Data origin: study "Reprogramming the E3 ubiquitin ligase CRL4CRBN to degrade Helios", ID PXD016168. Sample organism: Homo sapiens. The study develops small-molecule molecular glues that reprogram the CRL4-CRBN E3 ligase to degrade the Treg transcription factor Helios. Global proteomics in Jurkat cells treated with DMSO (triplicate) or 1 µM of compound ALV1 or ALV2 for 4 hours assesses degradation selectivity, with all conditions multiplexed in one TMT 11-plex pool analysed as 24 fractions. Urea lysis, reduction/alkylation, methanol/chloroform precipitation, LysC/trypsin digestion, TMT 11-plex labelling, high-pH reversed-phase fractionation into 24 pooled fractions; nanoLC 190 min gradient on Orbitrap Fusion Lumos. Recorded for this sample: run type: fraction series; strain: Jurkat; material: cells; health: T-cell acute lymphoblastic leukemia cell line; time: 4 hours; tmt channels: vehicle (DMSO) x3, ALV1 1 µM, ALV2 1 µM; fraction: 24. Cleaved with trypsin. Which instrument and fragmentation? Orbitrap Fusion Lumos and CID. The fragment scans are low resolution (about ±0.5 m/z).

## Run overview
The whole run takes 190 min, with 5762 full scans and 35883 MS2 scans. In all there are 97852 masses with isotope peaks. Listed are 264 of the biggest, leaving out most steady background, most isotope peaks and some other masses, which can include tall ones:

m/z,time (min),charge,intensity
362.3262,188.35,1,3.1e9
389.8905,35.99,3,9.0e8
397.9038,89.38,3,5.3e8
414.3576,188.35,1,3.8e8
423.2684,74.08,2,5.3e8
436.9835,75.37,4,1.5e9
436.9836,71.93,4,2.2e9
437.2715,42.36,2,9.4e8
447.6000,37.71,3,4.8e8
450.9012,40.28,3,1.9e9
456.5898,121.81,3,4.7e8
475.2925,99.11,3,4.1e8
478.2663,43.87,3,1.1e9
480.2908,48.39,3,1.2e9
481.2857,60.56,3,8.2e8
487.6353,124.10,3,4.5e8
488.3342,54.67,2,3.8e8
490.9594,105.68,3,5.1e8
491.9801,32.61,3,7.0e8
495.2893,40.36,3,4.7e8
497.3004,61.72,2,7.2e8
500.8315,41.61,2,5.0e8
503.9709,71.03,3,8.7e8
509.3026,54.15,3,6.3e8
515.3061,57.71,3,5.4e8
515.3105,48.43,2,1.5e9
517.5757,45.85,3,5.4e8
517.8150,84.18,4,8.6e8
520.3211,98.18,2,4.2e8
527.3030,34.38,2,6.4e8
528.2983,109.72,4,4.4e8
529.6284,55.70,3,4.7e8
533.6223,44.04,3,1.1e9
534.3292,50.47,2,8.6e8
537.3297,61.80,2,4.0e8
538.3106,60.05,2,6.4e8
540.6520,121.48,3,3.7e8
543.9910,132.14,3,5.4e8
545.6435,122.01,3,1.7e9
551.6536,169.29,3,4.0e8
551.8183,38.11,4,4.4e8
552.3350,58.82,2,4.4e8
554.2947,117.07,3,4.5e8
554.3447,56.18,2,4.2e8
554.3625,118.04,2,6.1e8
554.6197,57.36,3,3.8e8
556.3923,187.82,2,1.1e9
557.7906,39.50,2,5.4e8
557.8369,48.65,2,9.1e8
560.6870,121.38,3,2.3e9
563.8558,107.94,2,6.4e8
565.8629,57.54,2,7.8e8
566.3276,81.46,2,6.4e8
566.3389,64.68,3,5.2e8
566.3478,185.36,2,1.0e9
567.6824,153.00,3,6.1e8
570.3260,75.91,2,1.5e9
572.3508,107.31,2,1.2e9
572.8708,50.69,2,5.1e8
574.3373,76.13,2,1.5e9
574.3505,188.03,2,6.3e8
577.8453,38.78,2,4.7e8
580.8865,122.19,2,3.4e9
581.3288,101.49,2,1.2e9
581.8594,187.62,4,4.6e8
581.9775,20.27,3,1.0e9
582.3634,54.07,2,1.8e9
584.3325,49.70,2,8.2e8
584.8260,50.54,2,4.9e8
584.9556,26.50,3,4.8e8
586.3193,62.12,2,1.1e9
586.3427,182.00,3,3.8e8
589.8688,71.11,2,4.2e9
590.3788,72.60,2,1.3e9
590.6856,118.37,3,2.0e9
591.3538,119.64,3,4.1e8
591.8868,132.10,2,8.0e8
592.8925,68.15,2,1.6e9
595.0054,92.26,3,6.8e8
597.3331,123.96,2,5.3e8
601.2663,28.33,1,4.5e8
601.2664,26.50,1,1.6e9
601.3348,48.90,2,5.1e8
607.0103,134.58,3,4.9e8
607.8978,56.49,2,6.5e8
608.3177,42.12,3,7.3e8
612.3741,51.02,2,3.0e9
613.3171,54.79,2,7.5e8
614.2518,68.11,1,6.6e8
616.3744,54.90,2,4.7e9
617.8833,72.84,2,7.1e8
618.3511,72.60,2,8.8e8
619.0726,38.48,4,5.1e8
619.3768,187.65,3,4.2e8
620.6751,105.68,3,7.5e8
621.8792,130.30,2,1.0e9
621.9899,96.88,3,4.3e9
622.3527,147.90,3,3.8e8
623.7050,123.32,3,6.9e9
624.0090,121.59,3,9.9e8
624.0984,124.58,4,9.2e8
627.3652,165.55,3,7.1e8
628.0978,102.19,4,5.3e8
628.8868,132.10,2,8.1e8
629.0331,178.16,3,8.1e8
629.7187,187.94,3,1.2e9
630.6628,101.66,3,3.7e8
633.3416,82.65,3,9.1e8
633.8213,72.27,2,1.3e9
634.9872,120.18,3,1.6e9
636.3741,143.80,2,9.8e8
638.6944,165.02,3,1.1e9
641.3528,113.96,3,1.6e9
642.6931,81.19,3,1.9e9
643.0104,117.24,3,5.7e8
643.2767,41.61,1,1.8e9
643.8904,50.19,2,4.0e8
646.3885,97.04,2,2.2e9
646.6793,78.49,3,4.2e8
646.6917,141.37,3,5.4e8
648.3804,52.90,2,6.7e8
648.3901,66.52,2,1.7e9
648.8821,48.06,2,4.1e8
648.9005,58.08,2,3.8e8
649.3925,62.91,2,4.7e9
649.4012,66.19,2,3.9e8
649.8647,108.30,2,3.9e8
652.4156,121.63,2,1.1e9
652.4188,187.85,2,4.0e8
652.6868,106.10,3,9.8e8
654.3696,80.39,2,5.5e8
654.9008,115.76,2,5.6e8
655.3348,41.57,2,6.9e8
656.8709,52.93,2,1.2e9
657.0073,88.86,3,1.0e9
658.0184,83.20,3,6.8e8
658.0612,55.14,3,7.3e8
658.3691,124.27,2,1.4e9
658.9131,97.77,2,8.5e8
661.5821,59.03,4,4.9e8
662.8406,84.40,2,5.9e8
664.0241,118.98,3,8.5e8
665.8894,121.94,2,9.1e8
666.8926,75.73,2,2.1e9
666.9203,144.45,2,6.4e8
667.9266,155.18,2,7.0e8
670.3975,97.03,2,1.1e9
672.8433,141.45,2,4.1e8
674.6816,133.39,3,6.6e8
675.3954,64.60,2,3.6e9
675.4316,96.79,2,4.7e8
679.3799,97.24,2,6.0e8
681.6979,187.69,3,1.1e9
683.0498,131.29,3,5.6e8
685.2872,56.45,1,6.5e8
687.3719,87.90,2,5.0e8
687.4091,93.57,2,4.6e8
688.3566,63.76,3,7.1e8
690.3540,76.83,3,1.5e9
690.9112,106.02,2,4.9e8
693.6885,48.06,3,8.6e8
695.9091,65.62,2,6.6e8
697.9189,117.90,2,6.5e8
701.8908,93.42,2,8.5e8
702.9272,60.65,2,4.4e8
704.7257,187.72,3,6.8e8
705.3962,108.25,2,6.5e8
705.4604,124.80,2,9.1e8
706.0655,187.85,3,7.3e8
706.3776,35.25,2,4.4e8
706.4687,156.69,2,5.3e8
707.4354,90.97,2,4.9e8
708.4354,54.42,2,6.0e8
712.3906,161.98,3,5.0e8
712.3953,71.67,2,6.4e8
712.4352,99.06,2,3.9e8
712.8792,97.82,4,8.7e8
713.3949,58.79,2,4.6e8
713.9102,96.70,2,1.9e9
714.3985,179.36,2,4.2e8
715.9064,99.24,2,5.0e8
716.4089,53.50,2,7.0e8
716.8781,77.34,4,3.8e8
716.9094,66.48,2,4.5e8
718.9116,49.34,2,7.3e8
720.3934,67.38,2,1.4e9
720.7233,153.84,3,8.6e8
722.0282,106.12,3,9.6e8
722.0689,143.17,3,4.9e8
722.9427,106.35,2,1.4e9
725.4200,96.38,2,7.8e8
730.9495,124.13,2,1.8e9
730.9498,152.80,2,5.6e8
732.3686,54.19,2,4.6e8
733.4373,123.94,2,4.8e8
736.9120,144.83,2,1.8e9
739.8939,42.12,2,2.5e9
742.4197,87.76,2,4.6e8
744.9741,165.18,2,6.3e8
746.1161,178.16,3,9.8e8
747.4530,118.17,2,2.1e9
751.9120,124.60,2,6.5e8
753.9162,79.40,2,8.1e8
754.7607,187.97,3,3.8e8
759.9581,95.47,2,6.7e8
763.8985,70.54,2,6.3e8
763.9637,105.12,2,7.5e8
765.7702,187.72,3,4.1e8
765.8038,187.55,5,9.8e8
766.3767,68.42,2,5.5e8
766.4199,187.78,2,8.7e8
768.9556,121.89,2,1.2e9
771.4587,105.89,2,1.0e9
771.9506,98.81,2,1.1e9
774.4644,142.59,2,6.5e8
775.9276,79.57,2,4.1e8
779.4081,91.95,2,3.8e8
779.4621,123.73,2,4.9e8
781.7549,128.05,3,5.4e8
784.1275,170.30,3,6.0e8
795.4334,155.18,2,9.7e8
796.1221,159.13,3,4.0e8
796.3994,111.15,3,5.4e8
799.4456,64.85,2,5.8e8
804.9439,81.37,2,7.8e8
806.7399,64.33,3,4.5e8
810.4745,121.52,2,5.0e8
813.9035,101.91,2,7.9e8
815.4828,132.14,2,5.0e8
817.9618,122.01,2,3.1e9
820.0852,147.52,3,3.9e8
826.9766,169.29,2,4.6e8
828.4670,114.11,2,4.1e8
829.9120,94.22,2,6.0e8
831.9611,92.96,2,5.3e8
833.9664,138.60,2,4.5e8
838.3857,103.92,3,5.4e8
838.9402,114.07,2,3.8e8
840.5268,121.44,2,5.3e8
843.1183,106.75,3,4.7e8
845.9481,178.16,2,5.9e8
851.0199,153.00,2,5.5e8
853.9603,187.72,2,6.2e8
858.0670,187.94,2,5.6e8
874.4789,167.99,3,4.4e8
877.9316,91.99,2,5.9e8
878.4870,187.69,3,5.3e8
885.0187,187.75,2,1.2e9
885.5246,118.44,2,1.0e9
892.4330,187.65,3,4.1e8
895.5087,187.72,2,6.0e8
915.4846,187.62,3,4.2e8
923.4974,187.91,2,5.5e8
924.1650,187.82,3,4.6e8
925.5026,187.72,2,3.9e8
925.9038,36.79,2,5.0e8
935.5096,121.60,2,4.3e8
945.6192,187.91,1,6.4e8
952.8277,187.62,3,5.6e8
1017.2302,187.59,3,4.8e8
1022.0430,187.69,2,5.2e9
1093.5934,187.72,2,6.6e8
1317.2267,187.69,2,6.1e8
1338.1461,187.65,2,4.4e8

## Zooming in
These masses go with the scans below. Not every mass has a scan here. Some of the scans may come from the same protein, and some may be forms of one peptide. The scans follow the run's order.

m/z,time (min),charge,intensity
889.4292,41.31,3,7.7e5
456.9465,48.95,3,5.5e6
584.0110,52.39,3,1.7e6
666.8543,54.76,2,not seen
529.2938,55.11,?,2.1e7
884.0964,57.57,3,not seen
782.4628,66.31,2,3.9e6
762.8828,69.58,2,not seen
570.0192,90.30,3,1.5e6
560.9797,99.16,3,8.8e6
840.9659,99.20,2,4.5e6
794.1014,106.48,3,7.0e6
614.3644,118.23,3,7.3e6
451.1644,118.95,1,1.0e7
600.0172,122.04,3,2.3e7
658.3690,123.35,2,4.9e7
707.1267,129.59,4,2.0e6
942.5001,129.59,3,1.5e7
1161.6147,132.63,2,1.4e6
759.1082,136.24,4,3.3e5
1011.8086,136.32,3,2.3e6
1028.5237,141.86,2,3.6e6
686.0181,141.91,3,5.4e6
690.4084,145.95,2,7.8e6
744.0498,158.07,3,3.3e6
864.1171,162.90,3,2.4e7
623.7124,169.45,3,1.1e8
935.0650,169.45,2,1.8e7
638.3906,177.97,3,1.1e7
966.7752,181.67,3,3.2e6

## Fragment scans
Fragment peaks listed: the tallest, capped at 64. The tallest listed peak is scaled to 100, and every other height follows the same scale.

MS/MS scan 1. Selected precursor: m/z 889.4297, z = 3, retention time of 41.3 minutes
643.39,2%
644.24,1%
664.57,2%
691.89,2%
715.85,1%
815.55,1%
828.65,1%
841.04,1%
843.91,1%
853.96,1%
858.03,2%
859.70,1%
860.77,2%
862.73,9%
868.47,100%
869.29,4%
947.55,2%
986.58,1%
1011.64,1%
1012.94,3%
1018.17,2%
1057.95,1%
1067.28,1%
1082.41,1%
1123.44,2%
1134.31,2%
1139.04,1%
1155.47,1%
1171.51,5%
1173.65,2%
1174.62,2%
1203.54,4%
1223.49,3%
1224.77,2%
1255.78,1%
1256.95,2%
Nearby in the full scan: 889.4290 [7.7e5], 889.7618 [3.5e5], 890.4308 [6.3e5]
Leading candidate: (+229.16)-QMM(+15.99)SATAQNREPESVEQLESR
Estimated confidence: 45%
Close rivals: (+229.16)-QM(+15.99)MSATAQNREPESVEQLESR (prob. 45%)
The peaks do not settle the modification site.
Marked peaks (best match): 947.55 -> y8 | 1173.65 -> y10 | 1174.62 -> y10 isotope | 1203.54 -> b19^2+

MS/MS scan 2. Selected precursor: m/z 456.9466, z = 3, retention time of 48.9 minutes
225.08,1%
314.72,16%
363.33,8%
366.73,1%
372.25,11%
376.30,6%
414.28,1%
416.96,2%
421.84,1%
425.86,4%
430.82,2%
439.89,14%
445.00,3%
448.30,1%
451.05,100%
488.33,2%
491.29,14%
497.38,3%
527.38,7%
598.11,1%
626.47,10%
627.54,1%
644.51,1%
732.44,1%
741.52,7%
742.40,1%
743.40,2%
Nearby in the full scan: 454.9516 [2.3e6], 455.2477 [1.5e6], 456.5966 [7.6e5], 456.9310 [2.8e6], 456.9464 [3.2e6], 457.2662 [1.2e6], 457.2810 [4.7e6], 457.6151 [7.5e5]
Leading candidate: (+229.16)-IAIVN(+0.98)HDK(+229.16)
Estimated confidence: 99%
Marked peaks: 314.72 -> y3^2+ | 363.33 -> y4-18^2+ | 372.25 -> y4^2+ | 376.30 -> y1 | 439.89 -> b6^2+ | 451.05 -> prec-18^3+ | 491.29 -> y2 | 497.38 -> b7^2+ | 527.38 -> b3 | 626.47 -> b4 | 627.54 -> b4 isotope | 741.52 -> b5 | 742.40 -> b5 isotope | 743.40 -> y4

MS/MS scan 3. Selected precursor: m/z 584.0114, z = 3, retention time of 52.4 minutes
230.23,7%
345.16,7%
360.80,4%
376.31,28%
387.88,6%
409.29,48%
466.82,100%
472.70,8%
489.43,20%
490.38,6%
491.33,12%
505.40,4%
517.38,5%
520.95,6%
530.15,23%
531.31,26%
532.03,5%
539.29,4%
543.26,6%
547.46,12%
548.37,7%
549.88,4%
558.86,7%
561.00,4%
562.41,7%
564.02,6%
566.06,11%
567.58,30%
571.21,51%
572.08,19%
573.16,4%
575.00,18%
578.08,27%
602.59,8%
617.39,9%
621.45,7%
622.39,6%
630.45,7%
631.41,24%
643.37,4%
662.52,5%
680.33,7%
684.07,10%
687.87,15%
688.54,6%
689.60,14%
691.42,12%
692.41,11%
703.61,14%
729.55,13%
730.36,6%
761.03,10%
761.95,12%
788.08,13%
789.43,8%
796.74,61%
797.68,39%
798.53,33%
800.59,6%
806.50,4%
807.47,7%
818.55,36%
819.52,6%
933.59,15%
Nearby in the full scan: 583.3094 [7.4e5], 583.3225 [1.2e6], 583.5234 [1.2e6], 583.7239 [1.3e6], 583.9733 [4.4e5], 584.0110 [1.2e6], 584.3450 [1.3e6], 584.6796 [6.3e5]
Leading candidate: (+229.16)-DK(+229.16)DDESLIK(+229.16)
Estimated confidence: 99%
Marked peaks: 376.31 -> y1 | 409.29 -> b3^2+ | 466.82 -> b4^2+ | 489.43 -> y2 | 490.38 -> y2 isotope | 531.31 -> b5^2+ | 566.06 -> b6-18^2+ | 575.00 -> b6^2+ | 578.08 -> prec-18^3+ | 602.59 -> y3 | 631.41 -> b7^2+ | 687.87 -> b8^2+ | 689.60 -> y4 | 703.61 -> y8^2+ | 789.43 -> a3 | 818.55 -> y5 | 819.52 -> y5 isotope | 933.59 -> y6

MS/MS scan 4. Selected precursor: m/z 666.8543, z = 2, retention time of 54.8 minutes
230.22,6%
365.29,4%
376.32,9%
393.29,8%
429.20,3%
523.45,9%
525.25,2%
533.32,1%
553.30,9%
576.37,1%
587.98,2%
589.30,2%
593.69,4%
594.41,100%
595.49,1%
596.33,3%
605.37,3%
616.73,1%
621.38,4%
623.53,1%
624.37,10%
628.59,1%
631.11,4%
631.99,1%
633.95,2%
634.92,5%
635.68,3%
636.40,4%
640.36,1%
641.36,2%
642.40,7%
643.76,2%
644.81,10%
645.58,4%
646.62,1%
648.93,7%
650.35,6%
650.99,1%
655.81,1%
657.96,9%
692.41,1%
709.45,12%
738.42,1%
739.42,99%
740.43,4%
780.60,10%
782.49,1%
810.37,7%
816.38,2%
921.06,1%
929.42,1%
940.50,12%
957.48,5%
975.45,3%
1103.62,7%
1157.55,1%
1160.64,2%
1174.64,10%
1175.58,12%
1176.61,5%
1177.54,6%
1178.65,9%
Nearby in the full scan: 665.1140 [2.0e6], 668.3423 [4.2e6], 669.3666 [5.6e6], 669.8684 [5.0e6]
Leading candidate: (+229.16)-YC(+57.02)AN(+0.98)AFK(+229.16)
Estimated confidence: 99%
Marked peaks: 365.29 -> a1 | 376.32 -> y1 | 393.29 -> b1 | 523.45 -> y2 | 525.25 -> a2 | 553.30 -> b2 | 594.41 -> y3 | 595.49 -> y3 isotope | 596.33 -> a3 | 624.37 -> b3 | 657.96 -> prec-18^2+ | 709.45 -> y4 | 739.42 -> b4 | 740.43 -> b4 isotope | 780.60 -> y5 | 810.37 -> b5 | 940.50 -> y6 | 957.48 -> b6

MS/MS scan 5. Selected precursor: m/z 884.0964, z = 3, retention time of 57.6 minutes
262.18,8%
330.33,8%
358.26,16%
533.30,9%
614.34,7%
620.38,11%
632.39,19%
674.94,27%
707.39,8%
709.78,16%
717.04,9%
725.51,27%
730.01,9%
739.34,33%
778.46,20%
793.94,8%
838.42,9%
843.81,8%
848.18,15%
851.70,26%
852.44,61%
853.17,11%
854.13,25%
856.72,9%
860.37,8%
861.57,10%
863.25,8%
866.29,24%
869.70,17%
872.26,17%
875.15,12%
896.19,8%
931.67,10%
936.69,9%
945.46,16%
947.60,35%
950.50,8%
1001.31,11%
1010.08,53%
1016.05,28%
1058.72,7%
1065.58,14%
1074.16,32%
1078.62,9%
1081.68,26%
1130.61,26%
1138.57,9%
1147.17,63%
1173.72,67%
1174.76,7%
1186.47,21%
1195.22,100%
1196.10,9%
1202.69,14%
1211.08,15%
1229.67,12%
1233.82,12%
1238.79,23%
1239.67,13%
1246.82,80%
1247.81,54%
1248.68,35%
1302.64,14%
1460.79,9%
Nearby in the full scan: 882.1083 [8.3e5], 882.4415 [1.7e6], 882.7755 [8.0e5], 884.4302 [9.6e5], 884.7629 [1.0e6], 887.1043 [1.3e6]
Leading candidate: (+229.16)-QMMSATAQNREPESVEQLESR
Estimated confidence: 99%
Marked peaks: 262.18 -> y2 | 330.33 -> a1 | 358.26 -> b1 | 614.34 -> y5-18 | 620.38 -> b3 | 632.39 -> y5 | 674.94 -> b10^2+ | 707.39 -> b4 | 730.01 -> y12^2+ | 739.34 -> b11^2+ | 778.46 -> b5 | 852.44 -> b13^2+ | 860.37 -> y7 | 861.57 -> b6-18 | 896.19 -> b14^2+ | 945.46 -> b15^2+ | 947.60 -> y8 | 950.50 -> b7 | 1001.31 -> b16-18^2+ | 1010.08 -> b16^2+ | 1016.05 -> y18^2+ | 1058.72 -> y9-18 | 1074.16 -> b17^2+ | 1078.62 -> b8 | 1081.68 -> y19^2+ | 1130.61 -> b18^2+ | 1147.17 -> y20^2+ | 1173.72 -> y10 | 1195.22 -> b19^2+ | 1229.67 -> b20-18^2+ | 1238.79 -> b20^2+ | 1302.64 -> y11

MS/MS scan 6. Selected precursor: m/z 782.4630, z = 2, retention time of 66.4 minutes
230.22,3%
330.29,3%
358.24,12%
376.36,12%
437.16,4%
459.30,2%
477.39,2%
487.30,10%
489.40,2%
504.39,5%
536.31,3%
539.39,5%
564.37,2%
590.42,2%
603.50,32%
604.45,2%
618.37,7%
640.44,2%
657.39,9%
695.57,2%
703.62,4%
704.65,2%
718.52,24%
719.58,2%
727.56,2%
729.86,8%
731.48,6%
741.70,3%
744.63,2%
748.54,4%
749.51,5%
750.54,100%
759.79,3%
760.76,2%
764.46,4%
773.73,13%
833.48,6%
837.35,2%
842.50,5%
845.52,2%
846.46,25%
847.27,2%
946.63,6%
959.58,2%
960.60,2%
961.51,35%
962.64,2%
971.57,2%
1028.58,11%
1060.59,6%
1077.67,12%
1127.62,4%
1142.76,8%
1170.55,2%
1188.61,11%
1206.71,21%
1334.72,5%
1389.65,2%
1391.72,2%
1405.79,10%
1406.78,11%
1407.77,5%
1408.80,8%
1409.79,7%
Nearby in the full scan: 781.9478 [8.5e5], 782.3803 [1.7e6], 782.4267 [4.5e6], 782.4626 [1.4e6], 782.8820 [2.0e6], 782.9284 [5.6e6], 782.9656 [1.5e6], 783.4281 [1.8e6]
Leading candidate: (+229.16)-QPM(+15.99)TLGTITK(+229.16)
Estimated confidence: 99%
Marked peaks: 330.29 -> a1 | 358.24 -> b1 | 376.36 -> y1 | 437.16 -> b2-18 | 459.30 -> y2-18 | 477.39 -> y2 | 590.42 -> y3 | 603.50 -> y9^2+ | 703.62 -> b4 | 704.65 -> b4 isotope | 731.48 -> y5-17 | 748.54 -> y5 | 773.73 -> prec-18^2+ | 946.63 -> a7 | 1170.55 -> b9-18 | 1188.61 -> b9 | 1206.71 -> y9

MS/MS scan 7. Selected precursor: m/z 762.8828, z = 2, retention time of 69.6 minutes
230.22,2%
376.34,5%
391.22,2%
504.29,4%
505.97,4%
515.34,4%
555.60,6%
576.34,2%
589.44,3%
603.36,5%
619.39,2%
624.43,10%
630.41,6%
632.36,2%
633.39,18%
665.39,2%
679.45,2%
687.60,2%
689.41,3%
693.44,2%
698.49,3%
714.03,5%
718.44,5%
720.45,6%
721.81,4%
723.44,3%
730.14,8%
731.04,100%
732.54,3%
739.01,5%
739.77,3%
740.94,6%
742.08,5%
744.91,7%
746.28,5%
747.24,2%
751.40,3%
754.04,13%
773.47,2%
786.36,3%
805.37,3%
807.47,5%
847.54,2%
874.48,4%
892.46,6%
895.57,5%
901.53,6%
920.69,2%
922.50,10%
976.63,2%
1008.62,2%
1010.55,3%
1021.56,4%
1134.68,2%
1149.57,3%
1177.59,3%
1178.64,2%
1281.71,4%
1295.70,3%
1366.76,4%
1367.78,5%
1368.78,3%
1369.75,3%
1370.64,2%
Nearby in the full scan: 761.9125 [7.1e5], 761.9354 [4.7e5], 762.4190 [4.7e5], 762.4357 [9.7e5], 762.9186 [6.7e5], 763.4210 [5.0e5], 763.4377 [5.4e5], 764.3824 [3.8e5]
Leading candidate: NFELVDSSPC(+57.02)K(+229.16)
Estimated confidence: 99%
Marked peaks: 376.34 -> y1 | 391.22 -> b3 | 504.29 -> b4 | 603.36 -> b5 | 632.36 -> y9^2+ | 633.39 -> y3 | 718.44 -> b6 | 720.45 -> y4 | 754.04 -> prec-18^2+ | 805.37 -> b7 | 807.47 -> y5 | 874.48 -> b8-18 | 892.46 -> b8 | 922.50 -> y6 | 1021.56 -> y7 | 1134.68 -> y8 | 1149.57 -> b10

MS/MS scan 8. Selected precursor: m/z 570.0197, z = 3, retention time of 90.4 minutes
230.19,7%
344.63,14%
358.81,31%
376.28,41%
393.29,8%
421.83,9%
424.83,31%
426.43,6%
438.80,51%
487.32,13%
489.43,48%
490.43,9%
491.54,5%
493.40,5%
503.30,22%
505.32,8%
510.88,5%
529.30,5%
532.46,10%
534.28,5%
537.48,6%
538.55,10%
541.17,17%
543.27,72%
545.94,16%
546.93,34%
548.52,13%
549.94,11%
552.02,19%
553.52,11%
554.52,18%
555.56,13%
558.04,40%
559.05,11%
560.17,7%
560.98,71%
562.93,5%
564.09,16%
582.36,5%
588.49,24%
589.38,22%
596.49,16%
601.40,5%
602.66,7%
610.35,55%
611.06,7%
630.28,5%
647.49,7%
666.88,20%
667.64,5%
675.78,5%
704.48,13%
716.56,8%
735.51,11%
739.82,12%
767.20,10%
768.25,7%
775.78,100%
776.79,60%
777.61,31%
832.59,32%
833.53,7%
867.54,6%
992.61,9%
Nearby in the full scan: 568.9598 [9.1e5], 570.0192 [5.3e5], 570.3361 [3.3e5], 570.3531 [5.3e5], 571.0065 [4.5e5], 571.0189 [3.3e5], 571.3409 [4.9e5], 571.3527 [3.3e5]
Leading candidate: (+229.16)-K(+229.16)EC(+57.02)PFVIK(+229.16)
Estimated confidence: 99%
Marked peaks: 358.81 -> b2^2+ | 376.28 -> y1 | 438.80 -> b3^2+ | 487.32 -> b4^2+ | 489.43 -> y2 | 490.43 -> y2 isotope | 552.02 -> b5-18^2+ | 560.98 -> b5^2+ | 564.09 -> prec-18^3+ | 588.49 -> y3 | 601.40 -> b6-18^2+ | 610.35 -> b6^2+ | 666.88 -> b7^2+ | 716.56 -> b2 | 735.51 -> y4 | 832.59 -> y5 | 833.53 -> y5 isotope | 992.61 -> y6

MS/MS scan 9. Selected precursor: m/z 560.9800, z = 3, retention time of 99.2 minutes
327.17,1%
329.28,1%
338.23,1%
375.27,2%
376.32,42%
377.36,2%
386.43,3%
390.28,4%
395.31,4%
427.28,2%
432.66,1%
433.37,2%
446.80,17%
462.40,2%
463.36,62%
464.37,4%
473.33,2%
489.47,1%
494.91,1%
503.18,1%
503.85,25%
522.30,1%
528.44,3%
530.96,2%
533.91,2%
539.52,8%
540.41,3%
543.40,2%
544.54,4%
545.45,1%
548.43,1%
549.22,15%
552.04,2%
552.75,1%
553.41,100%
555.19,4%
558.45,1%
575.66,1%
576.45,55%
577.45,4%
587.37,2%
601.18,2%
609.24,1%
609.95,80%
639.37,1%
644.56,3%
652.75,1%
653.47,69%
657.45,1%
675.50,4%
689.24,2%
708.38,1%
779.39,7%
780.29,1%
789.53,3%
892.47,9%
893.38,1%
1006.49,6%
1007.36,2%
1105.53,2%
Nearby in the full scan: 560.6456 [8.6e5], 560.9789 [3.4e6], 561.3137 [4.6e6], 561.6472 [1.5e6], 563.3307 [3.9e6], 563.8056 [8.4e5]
Leading candidate: (+229.16)-DTM(+15.99)DAINVLSK(+229.16)
Estimated confidence: 99%
Marked peaks: 376.32 -> y1 | 377.36 -> y1 isotope | 386.43 -> y5-18^2+ | 390.28 -> b5^2+ | 395.31 -> y5^2+ | 446.80 -> b6^2+ | 463.36 -> y2 | 464.37 -> y2 isotope | 503.85 -> b7^2+ | 553.41 -> b8^2+ | 576.45 -> y3 | 577.45 -> y3 isotope | 609.95 -> b9^2+ | 644.56 -> b10-18^2+ | 653.47 -> b10^2+ | 675.50 -> y4 | 779.39 -> b5 | 780.29 -> b5 isotope | 789.53 -> y5 | 892.47 -> b6 | 893.38 -> b6 isotope | 1006.49 -> b7 | 1007.36 -> b7 isotope | 1105.53 -> b8

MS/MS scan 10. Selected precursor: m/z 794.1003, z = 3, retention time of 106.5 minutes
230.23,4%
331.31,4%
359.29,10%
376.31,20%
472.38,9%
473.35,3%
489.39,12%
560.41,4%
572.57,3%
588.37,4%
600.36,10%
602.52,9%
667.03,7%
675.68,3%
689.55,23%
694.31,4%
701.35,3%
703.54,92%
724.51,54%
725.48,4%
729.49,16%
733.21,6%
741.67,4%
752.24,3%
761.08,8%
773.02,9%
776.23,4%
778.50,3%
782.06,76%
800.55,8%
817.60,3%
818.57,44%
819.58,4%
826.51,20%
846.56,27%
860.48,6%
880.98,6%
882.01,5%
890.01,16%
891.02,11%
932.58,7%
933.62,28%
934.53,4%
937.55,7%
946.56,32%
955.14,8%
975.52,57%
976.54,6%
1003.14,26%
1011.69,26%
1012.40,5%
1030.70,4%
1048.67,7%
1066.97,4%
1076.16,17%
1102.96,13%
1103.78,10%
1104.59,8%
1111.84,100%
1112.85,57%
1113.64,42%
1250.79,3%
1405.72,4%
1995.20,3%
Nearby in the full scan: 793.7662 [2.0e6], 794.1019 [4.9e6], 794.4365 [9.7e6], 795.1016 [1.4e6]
Against scan 3, the neutral mass is about 630.27 Da heavier. Recurring here: that scan's y1, y2, y3, y4, y5, y6 and y8^2+. Shifted by that mass, divided by the ion's charge: that scan's b3^2+ to 724.51 (b8^2+ here), b4^2+ to 782.06 (b9^2+ here), b5^2+ to 846.56 (b10^2+ here), b6^2+ to 890.01 (b11^2+ here), b7^2+ to 946.56 (b12^2+ here).
Leading candidate: (+229.16)-ELQEMDK(+229.16)DDESLIK(+229.16)
Estimated confidence: 99%
Marked peaks: 331.31 -> a1 | 359.29 -> b1 | 376.31 -> y1 | 472.38 -> b2 | 473.35 -> b2 isotope | 489.39 -> y2 | 600.36 -> b3 | 602.52 -> y3 | 667.03 -> b7^2+ | 689.55 -> y4 | 703.54 -> y8^2+ | 724.51 -> b8^2+ | 729.49 -> b4 | 761.08 -> y9^2+ | 773.02 -> b9-18^2+ | 782.06 -> b9^2+ | 800.55 -> y5-18 | 817.60 -> y10-18^2+ | 818.57 -> y5 | 819.58 -> y5 isotope | 826.51 -> y10^2+ | 846.56 -> b10^2+ | 860.48 -> b5 | 880.98 -> b11-18^2+ | 890.01 -> b11^2+ | 933.62 -> y6 | 934.53 -> y6 isotope | 937.55 -> b12-18^2+ | 946.56 -> b12^2+ | 955.14 -> y12^2+ | 975.52 -> b6 | 976.54 -> b6 isotope | 1011.69 -> y13^2+ | 1030.70 -> y7-18 | 1048.67 -> y7

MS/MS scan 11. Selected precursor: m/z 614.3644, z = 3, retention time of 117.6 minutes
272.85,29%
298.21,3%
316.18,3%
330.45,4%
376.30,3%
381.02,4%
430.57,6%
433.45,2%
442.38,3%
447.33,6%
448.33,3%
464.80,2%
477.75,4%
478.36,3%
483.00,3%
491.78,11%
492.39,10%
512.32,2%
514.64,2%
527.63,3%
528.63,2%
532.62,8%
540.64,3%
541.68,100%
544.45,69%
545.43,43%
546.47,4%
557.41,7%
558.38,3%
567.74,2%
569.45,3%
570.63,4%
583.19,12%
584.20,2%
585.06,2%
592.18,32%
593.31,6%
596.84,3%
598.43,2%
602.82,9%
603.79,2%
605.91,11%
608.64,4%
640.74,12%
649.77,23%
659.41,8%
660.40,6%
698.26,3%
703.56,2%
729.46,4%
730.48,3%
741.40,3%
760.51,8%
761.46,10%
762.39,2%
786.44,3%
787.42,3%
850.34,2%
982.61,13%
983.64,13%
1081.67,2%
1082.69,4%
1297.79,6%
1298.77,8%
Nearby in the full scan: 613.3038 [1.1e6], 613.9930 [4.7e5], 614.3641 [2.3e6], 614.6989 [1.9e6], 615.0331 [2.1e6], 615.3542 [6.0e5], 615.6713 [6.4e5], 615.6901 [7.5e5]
Leading candidate: (+229.16)-TLLGDGPVVTDPK(+229.16)A
Estimated confidence: 99%
Marked peaks: 272.85 -> y3^2+ | 442.38 -> b7^2+ | 447.33 -> y2 | 491.78 -> b8^2+ | 541.68 -> b9^2+ | 544.45 -> y3 | 557.41 -> b3 | 558.38 -> b3 isotope | 583.19 -> b10-18^2+ | 592.18 -> b10^2+ | 640.74 -> b11-18^2+ or b11-17^2+ | 649.77 -> b11^2+ | 659.41 -> y4 | 729.46 -> b5 | 760.51 -> y5 | 786.44 -> b6 | 982.61 -> b8 | 1081.67 -> b9 | 1297.79 -> b11

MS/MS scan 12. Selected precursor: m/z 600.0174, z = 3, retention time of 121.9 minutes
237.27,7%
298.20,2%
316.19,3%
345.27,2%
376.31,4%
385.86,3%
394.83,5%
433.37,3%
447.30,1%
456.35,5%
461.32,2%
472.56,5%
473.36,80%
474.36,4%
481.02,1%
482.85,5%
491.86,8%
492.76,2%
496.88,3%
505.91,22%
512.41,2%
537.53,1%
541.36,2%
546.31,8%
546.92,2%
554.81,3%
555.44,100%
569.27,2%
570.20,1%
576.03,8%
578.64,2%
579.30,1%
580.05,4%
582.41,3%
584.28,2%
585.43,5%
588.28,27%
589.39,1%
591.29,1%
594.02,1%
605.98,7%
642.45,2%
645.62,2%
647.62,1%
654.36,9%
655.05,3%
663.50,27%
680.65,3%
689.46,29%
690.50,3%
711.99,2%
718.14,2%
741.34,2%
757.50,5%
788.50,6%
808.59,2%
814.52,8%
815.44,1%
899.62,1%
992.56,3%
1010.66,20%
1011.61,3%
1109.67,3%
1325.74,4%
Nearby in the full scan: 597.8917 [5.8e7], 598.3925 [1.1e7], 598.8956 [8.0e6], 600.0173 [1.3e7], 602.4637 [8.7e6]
Leading candidate: (+229.16)-T(+27.99)LLGDGPVVTDPK(+229.16)
Estimated confidence: 85%
Marked peaks: 345.27 -> y4^2+ | 376.31 -> y1 | 394.83 -> y5^2+ | 473.36 -> y2 | 474.36 -> y2 isotope | 496.88 -> b8-18^2+ | 505.91 -> b8^2+ | 512.41 -> y8-18^2+ | 546.31 -> b9-18^2+ | 555.44 -> b9^2+ | 585.43 -> b3 | 588.28 -> y3 | 589.39 -> y3 isotope | 605.98 -> b10^2+ | 642.45 -> b4 | 654.36 -> b11-18^2+ | 663.50 -> b11^2+ | 689.46 -> y4 | 690.50 -> y4 isotope | 757.50 -> b5 | 788.50 -> y5 | 814.52 -> b6 | 815.44 -> b6 isotope | 992.56 -> b8-18 | 1010.66 -> b8 | 1011.61 -> b8 isotope | 1109.67 -> b9 | 1325.74 -> b11

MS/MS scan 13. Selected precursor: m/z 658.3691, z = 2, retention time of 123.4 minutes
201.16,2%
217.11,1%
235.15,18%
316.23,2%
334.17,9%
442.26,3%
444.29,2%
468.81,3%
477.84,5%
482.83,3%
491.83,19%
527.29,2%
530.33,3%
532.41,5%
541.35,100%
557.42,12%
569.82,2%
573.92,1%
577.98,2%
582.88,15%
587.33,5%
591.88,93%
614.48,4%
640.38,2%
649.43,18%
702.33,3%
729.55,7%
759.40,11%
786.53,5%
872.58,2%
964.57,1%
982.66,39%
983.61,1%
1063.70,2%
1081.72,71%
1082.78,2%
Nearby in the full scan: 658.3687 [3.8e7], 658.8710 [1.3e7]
Compared with scan 11, this peptide measures about 525.35 Da lighter. Recurring here: scan 11's b3, b5, b6, b8 and b9. Shifted by that mass: scan 11's y5 to 235.15 (y2 here).
Leading candidate: (+229.16)-TLLGDGPVVTD
Estimated confidence: 99%
Marked peaks: 217.11 -> y2-18 | 235.15 -> y2 | 316.23 -> y3-18 | 334.17 -> y3 | 444.29 -> b2 | 530.33 -> y5 | 557.42 -> b3 | 587.33 -> y6 | 614.48 -> b4 | 649.43 -> prec-18^2+ | 702.33 -> y7 | 729.55 -> b5 | 759.40 -> y8 | 786.53 -> b6 | 872.58 -> y9 | 964.57 -> b8-18 | 982.66 -> b8 | 983.61 -> b8 isotope | 1063.70 -> b9-18 | 1081.72 -> b9 | 1082.78 -> b9 isotope

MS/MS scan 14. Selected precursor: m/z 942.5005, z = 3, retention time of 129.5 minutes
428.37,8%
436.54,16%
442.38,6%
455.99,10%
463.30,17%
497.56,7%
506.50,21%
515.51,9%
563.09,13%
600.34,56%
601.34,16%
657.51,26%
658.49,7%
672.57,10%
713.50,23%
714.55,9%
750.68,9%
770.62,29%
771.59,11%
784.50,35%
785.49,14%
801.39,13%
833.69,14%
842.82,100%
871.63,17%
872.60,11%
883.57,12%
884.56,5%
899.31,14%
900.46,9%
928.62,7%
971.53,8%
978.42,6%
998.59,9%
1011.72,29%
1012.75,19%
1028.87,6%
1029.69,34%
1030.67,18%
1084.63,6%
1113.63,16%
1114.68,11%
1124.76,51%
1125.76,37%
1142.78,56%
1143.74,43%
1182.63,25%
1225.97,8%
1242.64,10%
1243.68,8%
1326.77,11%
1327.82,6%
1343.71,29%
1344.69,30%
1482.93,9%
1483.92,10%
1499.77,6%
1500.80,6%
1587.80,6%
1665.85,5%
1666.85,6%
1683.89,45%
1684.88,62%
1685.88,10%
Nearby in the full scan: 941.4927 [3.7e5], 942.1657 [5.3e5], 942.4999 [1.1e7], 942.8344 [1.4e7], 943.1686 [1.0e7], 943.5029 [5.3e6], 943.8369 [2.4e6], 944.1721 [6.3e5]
Leading candidate: (+229.16)-VVTQLTGTLPSGVTEDDVAIHSNSR
Estimated confidence: 99%
Marked peaks: 428.37 -> b2 | 436.54 -> b6^2+ | 442.38 -> y8^2+ | 463.30 -> y4 | 515.51 -> b8^2+ | 600.34 -> y5 | 601.34 -> y5 isotope | 657.51 -> b4 | 658.49 -> b4 isotope | 672.57 -> y12^2+ | 713.50 -> y6 | 714.55 -> y6 isotope | 750.68 -> y14^2+ | 770.62 -> b5 | 771.59 -> b5 isotope | 784.50 -> y7 | 785.49 -> y7 isotope | 842.82 -> y16^2+ | 871.63 -> b6 | 872.60 -> b6 isotope | 883.57 -> y8 | 884.56 -> y8 isotope | 899.31 -> y17^2+ | 928.62 -> b7 | 978.42 -> y19^2+ | 998.59 -> y9 | 1011.72 -> b8-18 | 1012.75 -> b8-18 isotope | 1028.87 -> y20^2+ | 1029.69 -> b8 | 1030.67 -> b8 isotope | 1113.63 -> y10 | 1114.68 -> y10 isotope | 1124.76 -> b9-18 | 1125.76 -> b9-18 isotope | 1142.78 -> b9 | 1143.74 -> b9 isotope | 1182.63 -> b21^2+ | 1225.97 -> b22^2+ | 1242.64 -> y11 | 1243.68 -> y11 isotope | 1343.71 -> y12 | 1344.69 -> y12 isotope | 1482.93 -> b13 | 1483.92 -> b13 isotope | 1499.77 -> y14 | 1500.80 -> y14 isotope | 1665.85 -> y16-18 | 1683.89 -> y16

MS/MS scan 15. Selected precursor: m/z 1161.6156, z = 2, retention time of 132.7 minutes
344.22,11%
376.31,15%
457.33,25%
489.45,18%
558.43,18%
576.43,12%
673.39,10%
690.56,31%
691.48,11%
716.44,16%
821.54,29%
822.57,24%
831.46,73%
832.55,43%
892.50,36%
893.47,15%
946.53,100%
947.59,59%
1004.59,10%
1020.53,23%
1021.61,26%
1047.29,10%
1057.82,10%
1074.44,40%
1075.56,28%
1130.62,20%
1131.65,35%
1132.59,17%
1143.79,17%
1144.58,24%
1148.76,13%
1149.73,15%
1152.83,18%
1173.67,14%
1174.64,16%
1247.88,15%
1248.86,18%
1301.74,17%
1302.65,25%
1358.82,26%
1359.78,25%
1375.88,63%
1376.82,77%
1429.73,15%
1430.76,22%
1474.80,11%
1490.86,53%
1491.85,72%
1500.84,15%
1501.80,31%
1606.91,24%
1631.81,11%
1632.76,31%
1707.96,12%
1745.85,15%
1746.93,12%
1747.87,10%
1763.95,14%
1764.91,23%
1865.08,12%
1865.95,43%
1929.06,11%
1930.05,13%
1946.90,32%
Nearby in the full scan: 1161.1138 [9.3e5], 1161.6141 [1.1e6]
Leading candidate: (+229.16)-NITGTDDQVQQAMN(+0.98)SLK(+229.16)
Estimated confidence: 60%
Close rivals: (+229.16)-NITGTDDQVQQAMNSLK(+229.16) at M+1 (prob. 15%); (+229.16)-NITGTDDQVQQ(+0.98)AMNSLK(+229.16) (prob. 10%)
Deamidation and a 13C precursor both add about 1 Da.
Marked peaks (best match): 344.22 -> b1 | 376.31 -> y1 | 457.33 -> b2 | 489.45 -> y2 | 558.43 -> b3 | 576.43 -> y3 | 673.39 -> y4-18 | 691.48 -> y4 | 716.44 -> b5 | 831.46 -> b6 | 832.55 -> b6 isotope | 946.53 -> b7 | 947.59 -> b7 isotope | 1004.59 -> y7-17 | 1021.61 -> y7 | 1074.44 -> b8 | 1075.56 -> b8 isotope | 1149.73 -> y8 | 1152.83 -> prec-18^2+ | 1173.67 -> b9 | 1248.86 -> y9 | 1301.74 -> b10 | 1358.82 -> y10-18 | 1376.82 -> y10 | 1429.73 -> b11 | 1474.80 -> y11-17 | 1491.85 -> y11 | 1500.84 -> b12 | 1606.91 -> y12 | 1631.81 -> b13 | 1707.96 -> y13 | 1764.91 -> y14 | 1865.95 -> y15 | 1929.06 -> b16-18 | 1930.05 -> b16-18 isotope | 1946.90 -> b16

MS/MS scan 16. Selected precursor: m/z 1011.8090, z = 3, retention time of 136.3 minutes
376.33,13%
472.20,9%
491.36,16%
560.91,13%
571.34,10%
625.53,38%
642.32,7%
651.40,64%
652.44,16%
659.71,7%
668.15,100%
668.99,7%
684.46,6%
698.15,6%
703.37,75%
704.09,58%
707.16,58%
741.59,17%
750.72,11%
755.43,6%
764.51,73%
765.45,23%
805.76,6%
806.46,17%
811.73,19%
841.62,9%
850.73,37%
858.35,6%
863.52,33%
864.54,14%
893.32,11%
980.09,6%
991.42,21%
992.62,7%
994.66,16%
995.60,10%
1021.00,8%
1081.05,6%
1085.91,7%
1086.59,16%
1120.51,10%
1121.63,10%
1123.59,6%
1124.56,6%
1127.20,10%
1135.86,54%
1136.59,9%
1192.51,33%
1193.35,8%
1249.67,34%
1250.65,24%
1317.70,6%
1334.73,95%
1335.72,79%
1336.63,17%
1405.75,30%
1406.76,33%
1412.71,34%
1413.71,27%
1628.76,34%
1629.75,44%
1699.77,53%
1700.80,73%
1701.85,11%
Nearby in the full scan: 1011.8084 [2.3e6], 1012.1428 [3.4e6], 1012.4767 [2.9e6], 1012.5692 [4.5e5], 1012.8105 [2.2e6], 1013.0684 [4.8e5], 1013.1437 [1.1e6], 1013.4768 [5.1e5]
Leading candidate: (+229.16)-VC(+57.02)TIC(+57.02)QEEYSEAPNEMVIC(+57.02)DK(+229.16)
Estimated confidence: 99%
Marked peaks: 376.33 -> y1 | 491.36 -> y2 | 560.91 -> b7^2+ | 625.53 -> b8^2+ | 651.40 -> y3 | 652.44 -> y3 isotope | 668.15 -> y9^2+ | 703.37 -> y10^2+ or b4 | 741.59 -> b10-18^2+ | 750.72 -> b10^2+ | 764.51 -> y4 | 765.45 -> y4 isotope | 805.76 -> b11-18^2+ | 811.73 -> y12^2+ | 841.62 -> b12-18^2+ | 850.73 -> b12^2+ | 863.52 -> y5 or b5 | 893.32 -> y13^2+ | 991.42 -> b6 | 992.62 -> b6 isotope | 994.66 -> y6 | 995.60 -> y6 isotope | 1120.51 -> b7 | 1123.59 -> y7 | 1135.86 -> b17^2+ | 1192.51 -> b18^2+ | 1249.67 -> b8 | 1250.65 -> b8 isotope | 1317.70 -> y9-17 | 1334.73 -> y9 | 1335.72 -> y9 isotope | 1405.75 -> y10 | 1406.76 -> y10 isotope | 1412.71 -> b9 | 1413.71 -> b9 isotope | 1628.76 -> b11 | 1699.77 -> b12

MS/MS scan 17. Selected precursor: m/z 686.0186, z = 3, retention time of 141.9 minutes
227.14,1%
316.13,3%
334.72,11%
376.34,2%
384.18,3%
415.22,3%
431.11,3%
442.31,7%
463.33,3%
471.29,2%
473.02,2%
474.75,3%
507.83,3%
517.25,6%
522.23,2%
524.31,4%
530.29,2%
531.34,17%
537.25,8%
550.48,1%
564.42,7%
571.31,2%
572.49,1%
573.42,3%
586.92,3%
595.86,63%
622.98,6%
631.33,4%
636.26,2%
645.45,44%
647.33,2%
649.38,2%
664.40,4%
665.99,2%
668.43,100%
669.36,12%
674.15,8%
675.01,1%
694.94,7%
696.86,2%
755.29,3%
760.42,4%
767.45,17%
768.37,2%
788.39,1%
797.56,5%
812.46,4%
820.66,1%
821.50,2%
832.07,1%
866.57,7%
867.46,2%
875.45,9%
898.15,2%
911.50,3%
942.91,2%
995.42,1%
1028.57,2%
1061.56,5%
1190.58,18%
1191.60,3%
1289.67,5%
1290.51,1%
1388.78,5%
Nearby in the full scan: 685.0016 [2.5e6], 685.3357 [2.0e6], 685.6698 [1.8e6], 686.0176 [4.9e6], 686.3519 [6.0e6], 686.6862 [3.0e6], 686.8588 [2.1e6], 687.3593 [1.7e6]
Leading candidate: (+229.16)-QLC(+57.02)EDWEVVPEPVAR
Estimated confidence: 99%
Marked peaks: 334.72 -> y6^2+ | 384.18 -> y7^2+ | 442.31 -> y4 | 531.34 -> b6^2+ | 571.31 -> y5 | 586.92 -> b7-18^2+ | 595.86 -> b7^2+ | 631.33 -> b3 | 645.45 -> b8^2+ | 668.43 -> y6 | 669.36 -> y6 isotope | 694.94 -> b9^2+ | 760.42 -> b4 | 767.45 -> y7 | 768.37 -> y7 isotope | 866.57 -> y8 | 867.46 -> y8 isotope | 875.45 -> b5 | 1061.56 -> b6 | 1190.58 -> b7 | 1191.60 -> b7 isotope | 1289.67 -> b8 | 1290.51 -> b8 isotope | 1388.78 -> b9

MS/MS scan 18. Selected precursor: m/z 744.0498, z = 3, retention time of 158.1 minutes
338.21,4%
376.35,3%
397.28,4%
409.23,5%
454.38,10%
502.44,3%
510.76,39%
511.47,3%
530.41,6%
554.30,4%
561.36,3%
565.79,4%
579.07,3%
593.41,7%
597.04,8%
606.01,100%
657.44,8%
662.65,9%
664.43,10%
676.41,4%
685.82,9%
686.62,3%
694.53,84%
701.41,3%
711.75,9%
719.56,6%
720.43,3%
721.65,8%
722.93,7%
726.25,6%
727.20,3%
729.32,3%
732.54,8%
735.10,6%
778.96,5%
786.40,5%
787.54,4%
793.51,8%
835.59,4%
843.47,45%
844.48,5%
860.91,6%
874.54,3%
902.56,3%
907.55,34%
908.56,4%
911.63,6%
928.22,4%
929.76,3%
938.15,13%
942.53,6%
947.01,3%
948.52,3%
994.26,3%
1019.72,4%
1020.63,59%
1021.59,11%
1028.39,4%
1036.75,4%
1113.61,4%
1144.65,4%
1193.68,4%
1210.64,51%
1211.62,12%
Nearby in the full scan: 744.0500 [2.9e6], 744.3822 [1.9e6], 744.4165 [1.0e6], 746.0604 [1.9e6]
Leading candidate: (+229.16)-SLYAENLPGNVGEFTAYR
Estimated confidence: 99%
Marked peaks: 338.21 -> y2 | 409.23 -> y3 | 454.38 -> b6^2+ | 510.76 -> b7^2+ | 593.41 -> b3 | 606.01 -> y11^2+ | 657.44 -> y5 | 662.65 -> y12^2+ | 664.43 -> b4 | 685.82 -> b11-18^2+ or b11-17^2+ | 694.53 -> b11^2+ | 719.56 -> y13^2+ | 722.93 -> b12^2+ | 786.40 -> y6 | 793.51 -> b5 | 843.47 -> y7 | 844.48 -> y7 isotope | 907.55 -> b6 | 908.56 -> b6 isotope | 911.63 -> b15^2+ | 938.15 -> b16-18^2+ | 942.53 -> y8 | 947.01 -> b16^2+ | 1020.63 -> b7 | 1021.59 -> b7 isotope | 1113.61 -> y10 | 1210.64 -> y11 | 1211.62 -> y11 isotope

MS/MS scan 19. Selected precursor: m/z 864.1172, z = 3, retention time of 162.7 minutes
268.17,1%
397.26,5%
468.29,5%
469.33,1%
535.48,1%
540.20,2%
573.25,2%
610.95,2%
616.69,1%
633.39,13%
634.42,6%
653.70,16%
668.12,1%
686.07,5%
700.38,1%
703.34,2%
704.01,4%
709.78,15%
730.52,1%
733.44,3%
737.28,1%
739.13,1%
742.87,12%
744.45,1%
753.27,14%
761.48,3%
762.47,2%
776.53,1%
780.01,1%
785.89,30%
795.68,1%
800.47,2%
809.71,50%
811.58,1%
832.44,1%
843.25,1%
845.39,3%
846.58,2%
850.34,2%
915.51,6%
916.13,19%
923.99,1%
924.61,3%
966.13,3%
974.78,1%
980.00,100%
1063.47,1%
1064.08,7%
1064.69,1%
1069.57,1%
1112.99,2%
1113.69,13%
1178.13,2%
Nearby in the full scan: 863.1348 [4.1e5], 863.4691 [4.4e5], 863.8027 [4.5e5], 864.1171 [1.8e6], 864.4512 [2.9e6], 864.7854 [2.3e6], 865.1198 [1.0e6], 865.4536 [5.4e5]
Leading candidate: (+229.16)-ELEESHDQHAVLVLQPAVEAF
Estimated confidence: 99%
Marked peaks: 610.95 -> b14^3+ | 633.39 -> y6 | 634.42 -> y6 isotope | 653.70 -> b15^3+ | 703.34 -> b10^2+ | 709.78 -> b17^3+ | 742.87 -> b18^3+ | 753.27 -> b11^2+ | 785.89 -> b19^3+ | 809.71 -> b12^2+ | 915.51 -> b14^2+ | 980.00 -> b15^2+

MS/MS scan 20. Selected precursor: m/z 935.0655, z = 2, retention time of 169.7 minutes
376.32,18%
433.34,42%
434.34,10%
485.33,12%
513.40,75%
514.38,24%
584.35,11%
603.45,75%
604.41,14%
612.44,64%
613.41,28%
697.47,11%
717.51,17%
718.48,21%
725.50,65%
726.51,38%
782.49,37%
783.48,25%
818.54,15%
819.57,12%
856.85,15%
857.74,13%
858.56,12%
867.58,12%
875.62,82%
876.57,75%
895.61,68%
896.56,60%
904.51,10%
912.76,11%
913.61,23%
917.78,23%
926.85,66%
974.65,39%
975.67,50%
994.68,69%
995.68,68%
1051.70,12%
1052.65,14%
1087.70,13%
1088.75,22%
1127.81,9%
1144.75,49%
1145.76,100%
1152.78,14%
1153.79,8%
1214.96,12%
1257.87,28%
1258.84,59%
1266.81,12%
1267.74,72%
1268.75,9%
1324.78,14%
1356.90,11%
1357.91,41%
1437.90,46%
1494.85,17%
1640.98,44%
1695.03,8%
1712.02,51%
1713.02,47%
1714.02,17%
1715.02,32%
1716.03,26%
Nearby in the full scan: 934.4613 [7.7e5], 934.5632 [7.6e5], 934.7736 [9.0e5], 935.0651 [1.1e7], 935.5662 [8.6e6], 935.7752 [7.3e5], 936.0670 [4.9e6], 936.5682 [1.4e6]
Leading candidate: (+229.16)-PGEVLGLVGTNGIGK(+229.16)
Estimated confidence: 99%
Marked peaks: 376.32 -> y1 | 433.34 -> y2 | 434.34 -> y2 isotope | 485.33 -> a3 | 513.40 -> b3 | 514.38 -> b3 isotope | 584.35 -> a4 | 603.45 -> y4 | 604.41 -> y4 isotope | 612.44 -> b4 | 613.41 -> b4 isotope | 697.47 -> a5 | 717.51 -> y5 | 725.50 -> b5 | 726.51 -> b5 isotope | 782.49 -> b6 | 818.54 -> y6 | 867.58 -> a7 | 875.62 -> y7 | 895.61 -> b7 | 974.65 -> y8 | 994.68 -> b8 | 1051.70 -> b9 | 1087.70 -> y9 | 1127.81 -> y10-17 | 1144.75 -> y10 | 1152.78 -> b10 | 1153.79 -> b10 isotope | 1257.87 -> y11 | 1266.81 -> b11 | 1356.90 -> y12

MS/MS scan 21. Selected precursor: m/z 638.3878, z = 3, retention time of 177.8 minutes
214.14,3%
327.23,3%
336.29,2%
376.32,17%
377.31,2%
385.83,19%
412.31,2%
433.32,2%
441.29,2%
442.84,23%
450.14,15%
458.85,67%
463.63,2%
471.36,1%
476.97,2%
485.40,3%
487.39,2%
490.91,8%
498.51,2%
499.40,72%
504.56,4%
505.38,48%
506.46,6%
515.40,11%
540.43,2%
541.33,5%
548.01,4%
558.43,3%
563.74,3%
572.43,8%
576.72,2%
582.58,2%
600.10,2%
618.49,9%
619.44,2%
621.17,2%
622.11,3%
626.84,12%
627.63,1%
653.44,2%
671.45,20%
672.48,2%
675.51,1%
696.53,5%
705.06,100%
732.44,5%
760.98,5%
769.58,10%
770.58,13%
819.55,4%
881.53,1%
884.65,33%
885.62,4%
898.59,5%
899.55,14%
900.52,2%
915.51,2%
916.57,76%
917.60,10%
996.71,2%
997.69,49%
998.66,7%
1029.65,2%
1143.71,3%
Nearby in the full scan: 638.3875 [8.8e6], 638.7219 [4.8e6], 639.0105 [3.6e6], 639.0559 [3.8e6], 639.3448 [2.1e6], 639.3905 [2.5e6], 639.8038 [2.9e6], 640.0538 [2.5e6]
Leading candidate: (+229.16)-GALSIVNLPSNLEK(+229.16)
Estimated confidence: 99%
Marked peaks: 376.32 -> y1 | 377.31 -> y1 isotope | 385.83 -> b6^2+ | 442.84 -> b7^2+ | 458.85 -> y6^2+ | 471.36 -> b3 | 499.40 -> b8^2+ | 505.38 -> y2 | 515.40 -> y7^2+ | 548.01 -> b9^2+ | 558.43 -> b4 | 572.43 -> y8^2+ | 582.58 -> b10-18^2+ | 618.49 -> y3 | 619.44 -> y3 isotope | 622.11 -> y9^2+ | 671.45 -> b5 | 672.48 -> b5 isotope | 705.06 -> b12^2+ | 732.44 -> y4 | 769.58 -> b13^2+ or y12-18^2+ | 770.58 -> b6 | 819.55 -> y5 | 884.65 -> b7 | 885.62 -> b7 isotope | 898.59 -> y6-18 | 899.55 -> y6-17 | 900.52 -> y6-17 isotope | 916.57 -> y6 | 917.60 -> y6 isotope | 997.69 -> b8 | 998.66 -> b8 isotope | 1029.65 -> y7 | 1143.71 -> y8

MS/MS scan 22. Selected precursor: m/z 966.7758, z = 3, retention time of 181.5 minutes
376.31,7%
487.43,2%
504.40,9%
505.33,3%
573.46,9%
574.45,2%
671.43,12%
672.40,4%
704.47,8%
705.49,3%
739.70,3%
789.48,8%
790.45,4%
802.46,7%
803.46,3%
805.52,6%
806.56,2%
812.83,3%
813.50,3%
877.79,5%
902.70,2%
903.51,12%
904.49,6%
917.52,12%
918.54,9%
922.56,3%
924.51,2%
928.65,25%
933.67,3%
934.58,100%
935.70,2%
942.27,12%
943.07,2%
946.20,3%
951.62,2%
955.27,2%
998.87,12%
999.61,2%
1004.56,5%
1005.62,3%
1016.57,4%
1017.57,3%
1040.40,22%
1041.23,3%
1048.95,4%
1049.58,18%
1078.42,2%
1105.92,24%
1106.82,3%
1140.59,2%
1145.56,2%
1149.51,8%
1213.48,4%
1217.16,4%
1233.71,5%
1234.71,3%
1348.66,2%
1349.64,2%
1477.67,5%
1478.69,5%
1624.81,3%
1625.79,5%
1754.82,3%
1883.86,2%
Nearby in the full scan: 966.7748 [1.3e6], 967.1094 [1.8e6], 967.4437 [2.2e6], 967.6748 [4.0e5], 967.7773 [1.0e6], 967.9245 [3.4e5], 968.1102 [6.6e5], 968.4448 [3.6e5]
Leading candidate: (+229.16)-WC(+57.02)NVQSTQDEFEELTMS(+79.97)QK(+229.16)
Estimated confidence: 98%
Marked peaks: 376.31 -> y1 | 504.40 -> y2 | 505.33 -> y2 isotope | 573.46 -> y3-98 | 574.45 -> y3-98 isotope | 671.43 -> y3 | 704.47 -> y4-98 | 705.49 -> y4-98 isotope | 789.48 -> b4 | 790.45 -> b4 isotope | 802.46 -> y4 | 803.46 -> y4 isotope | 805.52 -> y5-98 | 806.56 -> y5-98 isotope | 903.51 -> y5 | 904.49 -> y5 isotope | 917.52 -> b5 | 934.58 -> prec-98^3+ | 942.27 -> b13^2+ | 998.87 -> b14^2+ | 999.61 -> y6-17 | 1004.56 -> b6 | 1005.62 -> b6 isotope | 1016.57 -> y6 | 1017.57 -> y6 isotope | 1105.92 -> b16-18^2+ or b16-17^2+ | 1145.56 -> y7 | 1233.71 -> b8 | 1234.71 -> b8 isotope | 1348.66 -> b9 | 1349.64 -> b9 isotope | 1477.67 -> b10 | 1478.69 -> b10 isotope | 1624.81 -> b11

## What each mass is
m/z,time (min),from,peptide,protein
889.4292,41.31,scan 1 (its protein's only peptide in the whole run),(+229.16)-QMM(+15.99)SATAQNREPESVEQLESR (site uncertain),SNX8 (rests on one peptide)
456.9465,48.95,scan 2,(+229.16)-IAIVN(+0.98)HDK(+229.16),ABCE1
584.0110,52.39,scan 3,(+229.16)-DK(+229.16)DDESLIK(+229.16),ARHGDIB
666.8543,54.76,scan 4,(+229.16)-YC(+57.02)AN(+0.98)AFK(+229.16),ABCE1
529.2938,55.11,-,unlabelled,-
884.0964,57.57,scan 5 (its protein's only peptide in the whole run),(+229.16)-QMMSATAQNREPESVEQLESR,SNX8 (rests on one peptide)
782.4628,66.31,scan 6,(+229.16)-QPM(+15.99)TLGTITK(+229.16),BCAS3
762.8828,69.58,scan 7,NFELVDSSPC(+57.02)K(+229.16),MASTL
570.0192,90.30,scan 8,(+229.16)-K(+229.16)EC(+57.02)PFVIK(+229.16),HUWE1
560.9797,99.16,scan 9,(+229.16)-DTM(+15.99)DAINVLSK(+229.16),PUS7
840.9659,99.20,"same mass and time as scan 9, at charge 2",(+229.16)-DTM(+15.99)DAINVLSK(+229.16),PUS7
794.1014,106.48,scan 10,(+229.16)-ELQEMDK(+229.16)DDESLIK(+229.16),ARHGDIB
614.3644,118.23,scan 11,(+229.16)-TLLGDGPVVTDPK(+229.16)A,ARHGDIB
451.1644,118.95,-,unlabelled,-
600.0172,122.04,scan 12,(+229.16)-T(+27.99)LLGDGPVVTDPK(+229.16),ARHGDIB
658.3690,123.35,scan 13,(+229.16)-TLLGDGPVVTD,ARHGDIB
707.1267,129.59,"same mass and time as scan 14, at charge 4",(+229.16)-VVTQLTGTLPSGVTEDDVAIHSNSR,BCAS3
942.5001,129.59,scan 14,(+229.16)-VVTQLTGTLPSGVTEDDVAIHSNSR,BCAS3
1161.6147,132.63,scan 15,(+229.16)-NITGTDDQVQQAMN(+0.98)SLK(+229.16) (uncertain),PUS7
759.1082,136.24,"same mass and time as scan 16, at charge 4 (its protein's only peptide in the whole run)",(+229.16)-VC(+57.02)TIC(+57.02)QEEYSEAPNEMVIC(+57.02)DK(+229.16),MTF2 (rests on one peptide)
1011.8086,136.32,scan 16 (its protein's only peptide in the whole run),(+229.16)-VC(+57.02)TIC(+57.02)QEEYSEAPNEMVIC(+57.02)DK(+229.16),MTF2 (rests on one peptide)
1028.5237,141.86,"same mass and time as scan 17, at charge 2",(+229.16)-QLC(+57.02)EDWEVVPEPVAR,DCK
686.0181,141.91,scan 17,(+229.16)-QLC(+57.02)EDWEVVPEPVAR,DCK
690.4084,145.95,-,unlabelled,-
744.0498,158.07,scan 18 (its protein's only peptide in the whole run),(+229.16)-SLYAENLPGNVGEFTAYR,LENG8 (rests on one peptide)
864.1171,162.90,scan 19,(+229.16)-ELEESHDQHAVLVLQPAVEAF,HUWE1
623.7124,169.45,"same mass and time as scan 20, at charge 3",(+229.16)-PGEVLGLVGTNGIGK(+229.16),ABCE1
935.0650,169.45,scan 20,(+229.16)-PGEVLGLVGTNGIGK(+229.16),ABCE1
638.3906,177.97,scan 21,(+229.16)-GALSIVNLPSNLEK(+229.16),ABCE1
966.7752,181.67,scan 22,(+229.16)-WC(+57.02)NVQSTQDEFEELTMS(+79.97)QK(+229.16),DCK

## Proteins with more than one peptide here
- Scans 2, 4, 20 and 21: 4 peptides of ATP-binding cassette sub-family E member 1 (ABCE1, P61221). These scans cover residues 8-15, 68-81, 87-93 and 102-116 of its 599 residues.
- Scans 3, 10, 11, 12 and 13: 5 peptides of Rho GDP-dissociation inhibitor 2 (ARHGDIB, P52566). These scans cover residues 34-47 and 51-64 of its 201 residues.
- Scans 6 and 14: 2 peptides of BCAS3 microtubule associated cell migration factor (BCAS3, Q9H6U6). These scans cover residues 286-310 and 534-543 of its 928 residues.
- Scans 8 and 19: 2 peptides of E3 ubiquitin-protein ligase HUWE1 (HUWE1, Q7Z6Z7). These scans cover residues 469-476 and 3866-3886 of its 4374 residues.
- Scans 9 and 15: 2 peptides of Pseudouridylate synthase 7 homolog (PUS7, Q96PZ0). These scans cover residues 268-278 and 351-367 of its 661 residues.
- Scans 17 and 22: 2 peptides of Deoxycytidine kinase (DCK, P27707). These scans cover residues 43-76 of its 260 residues.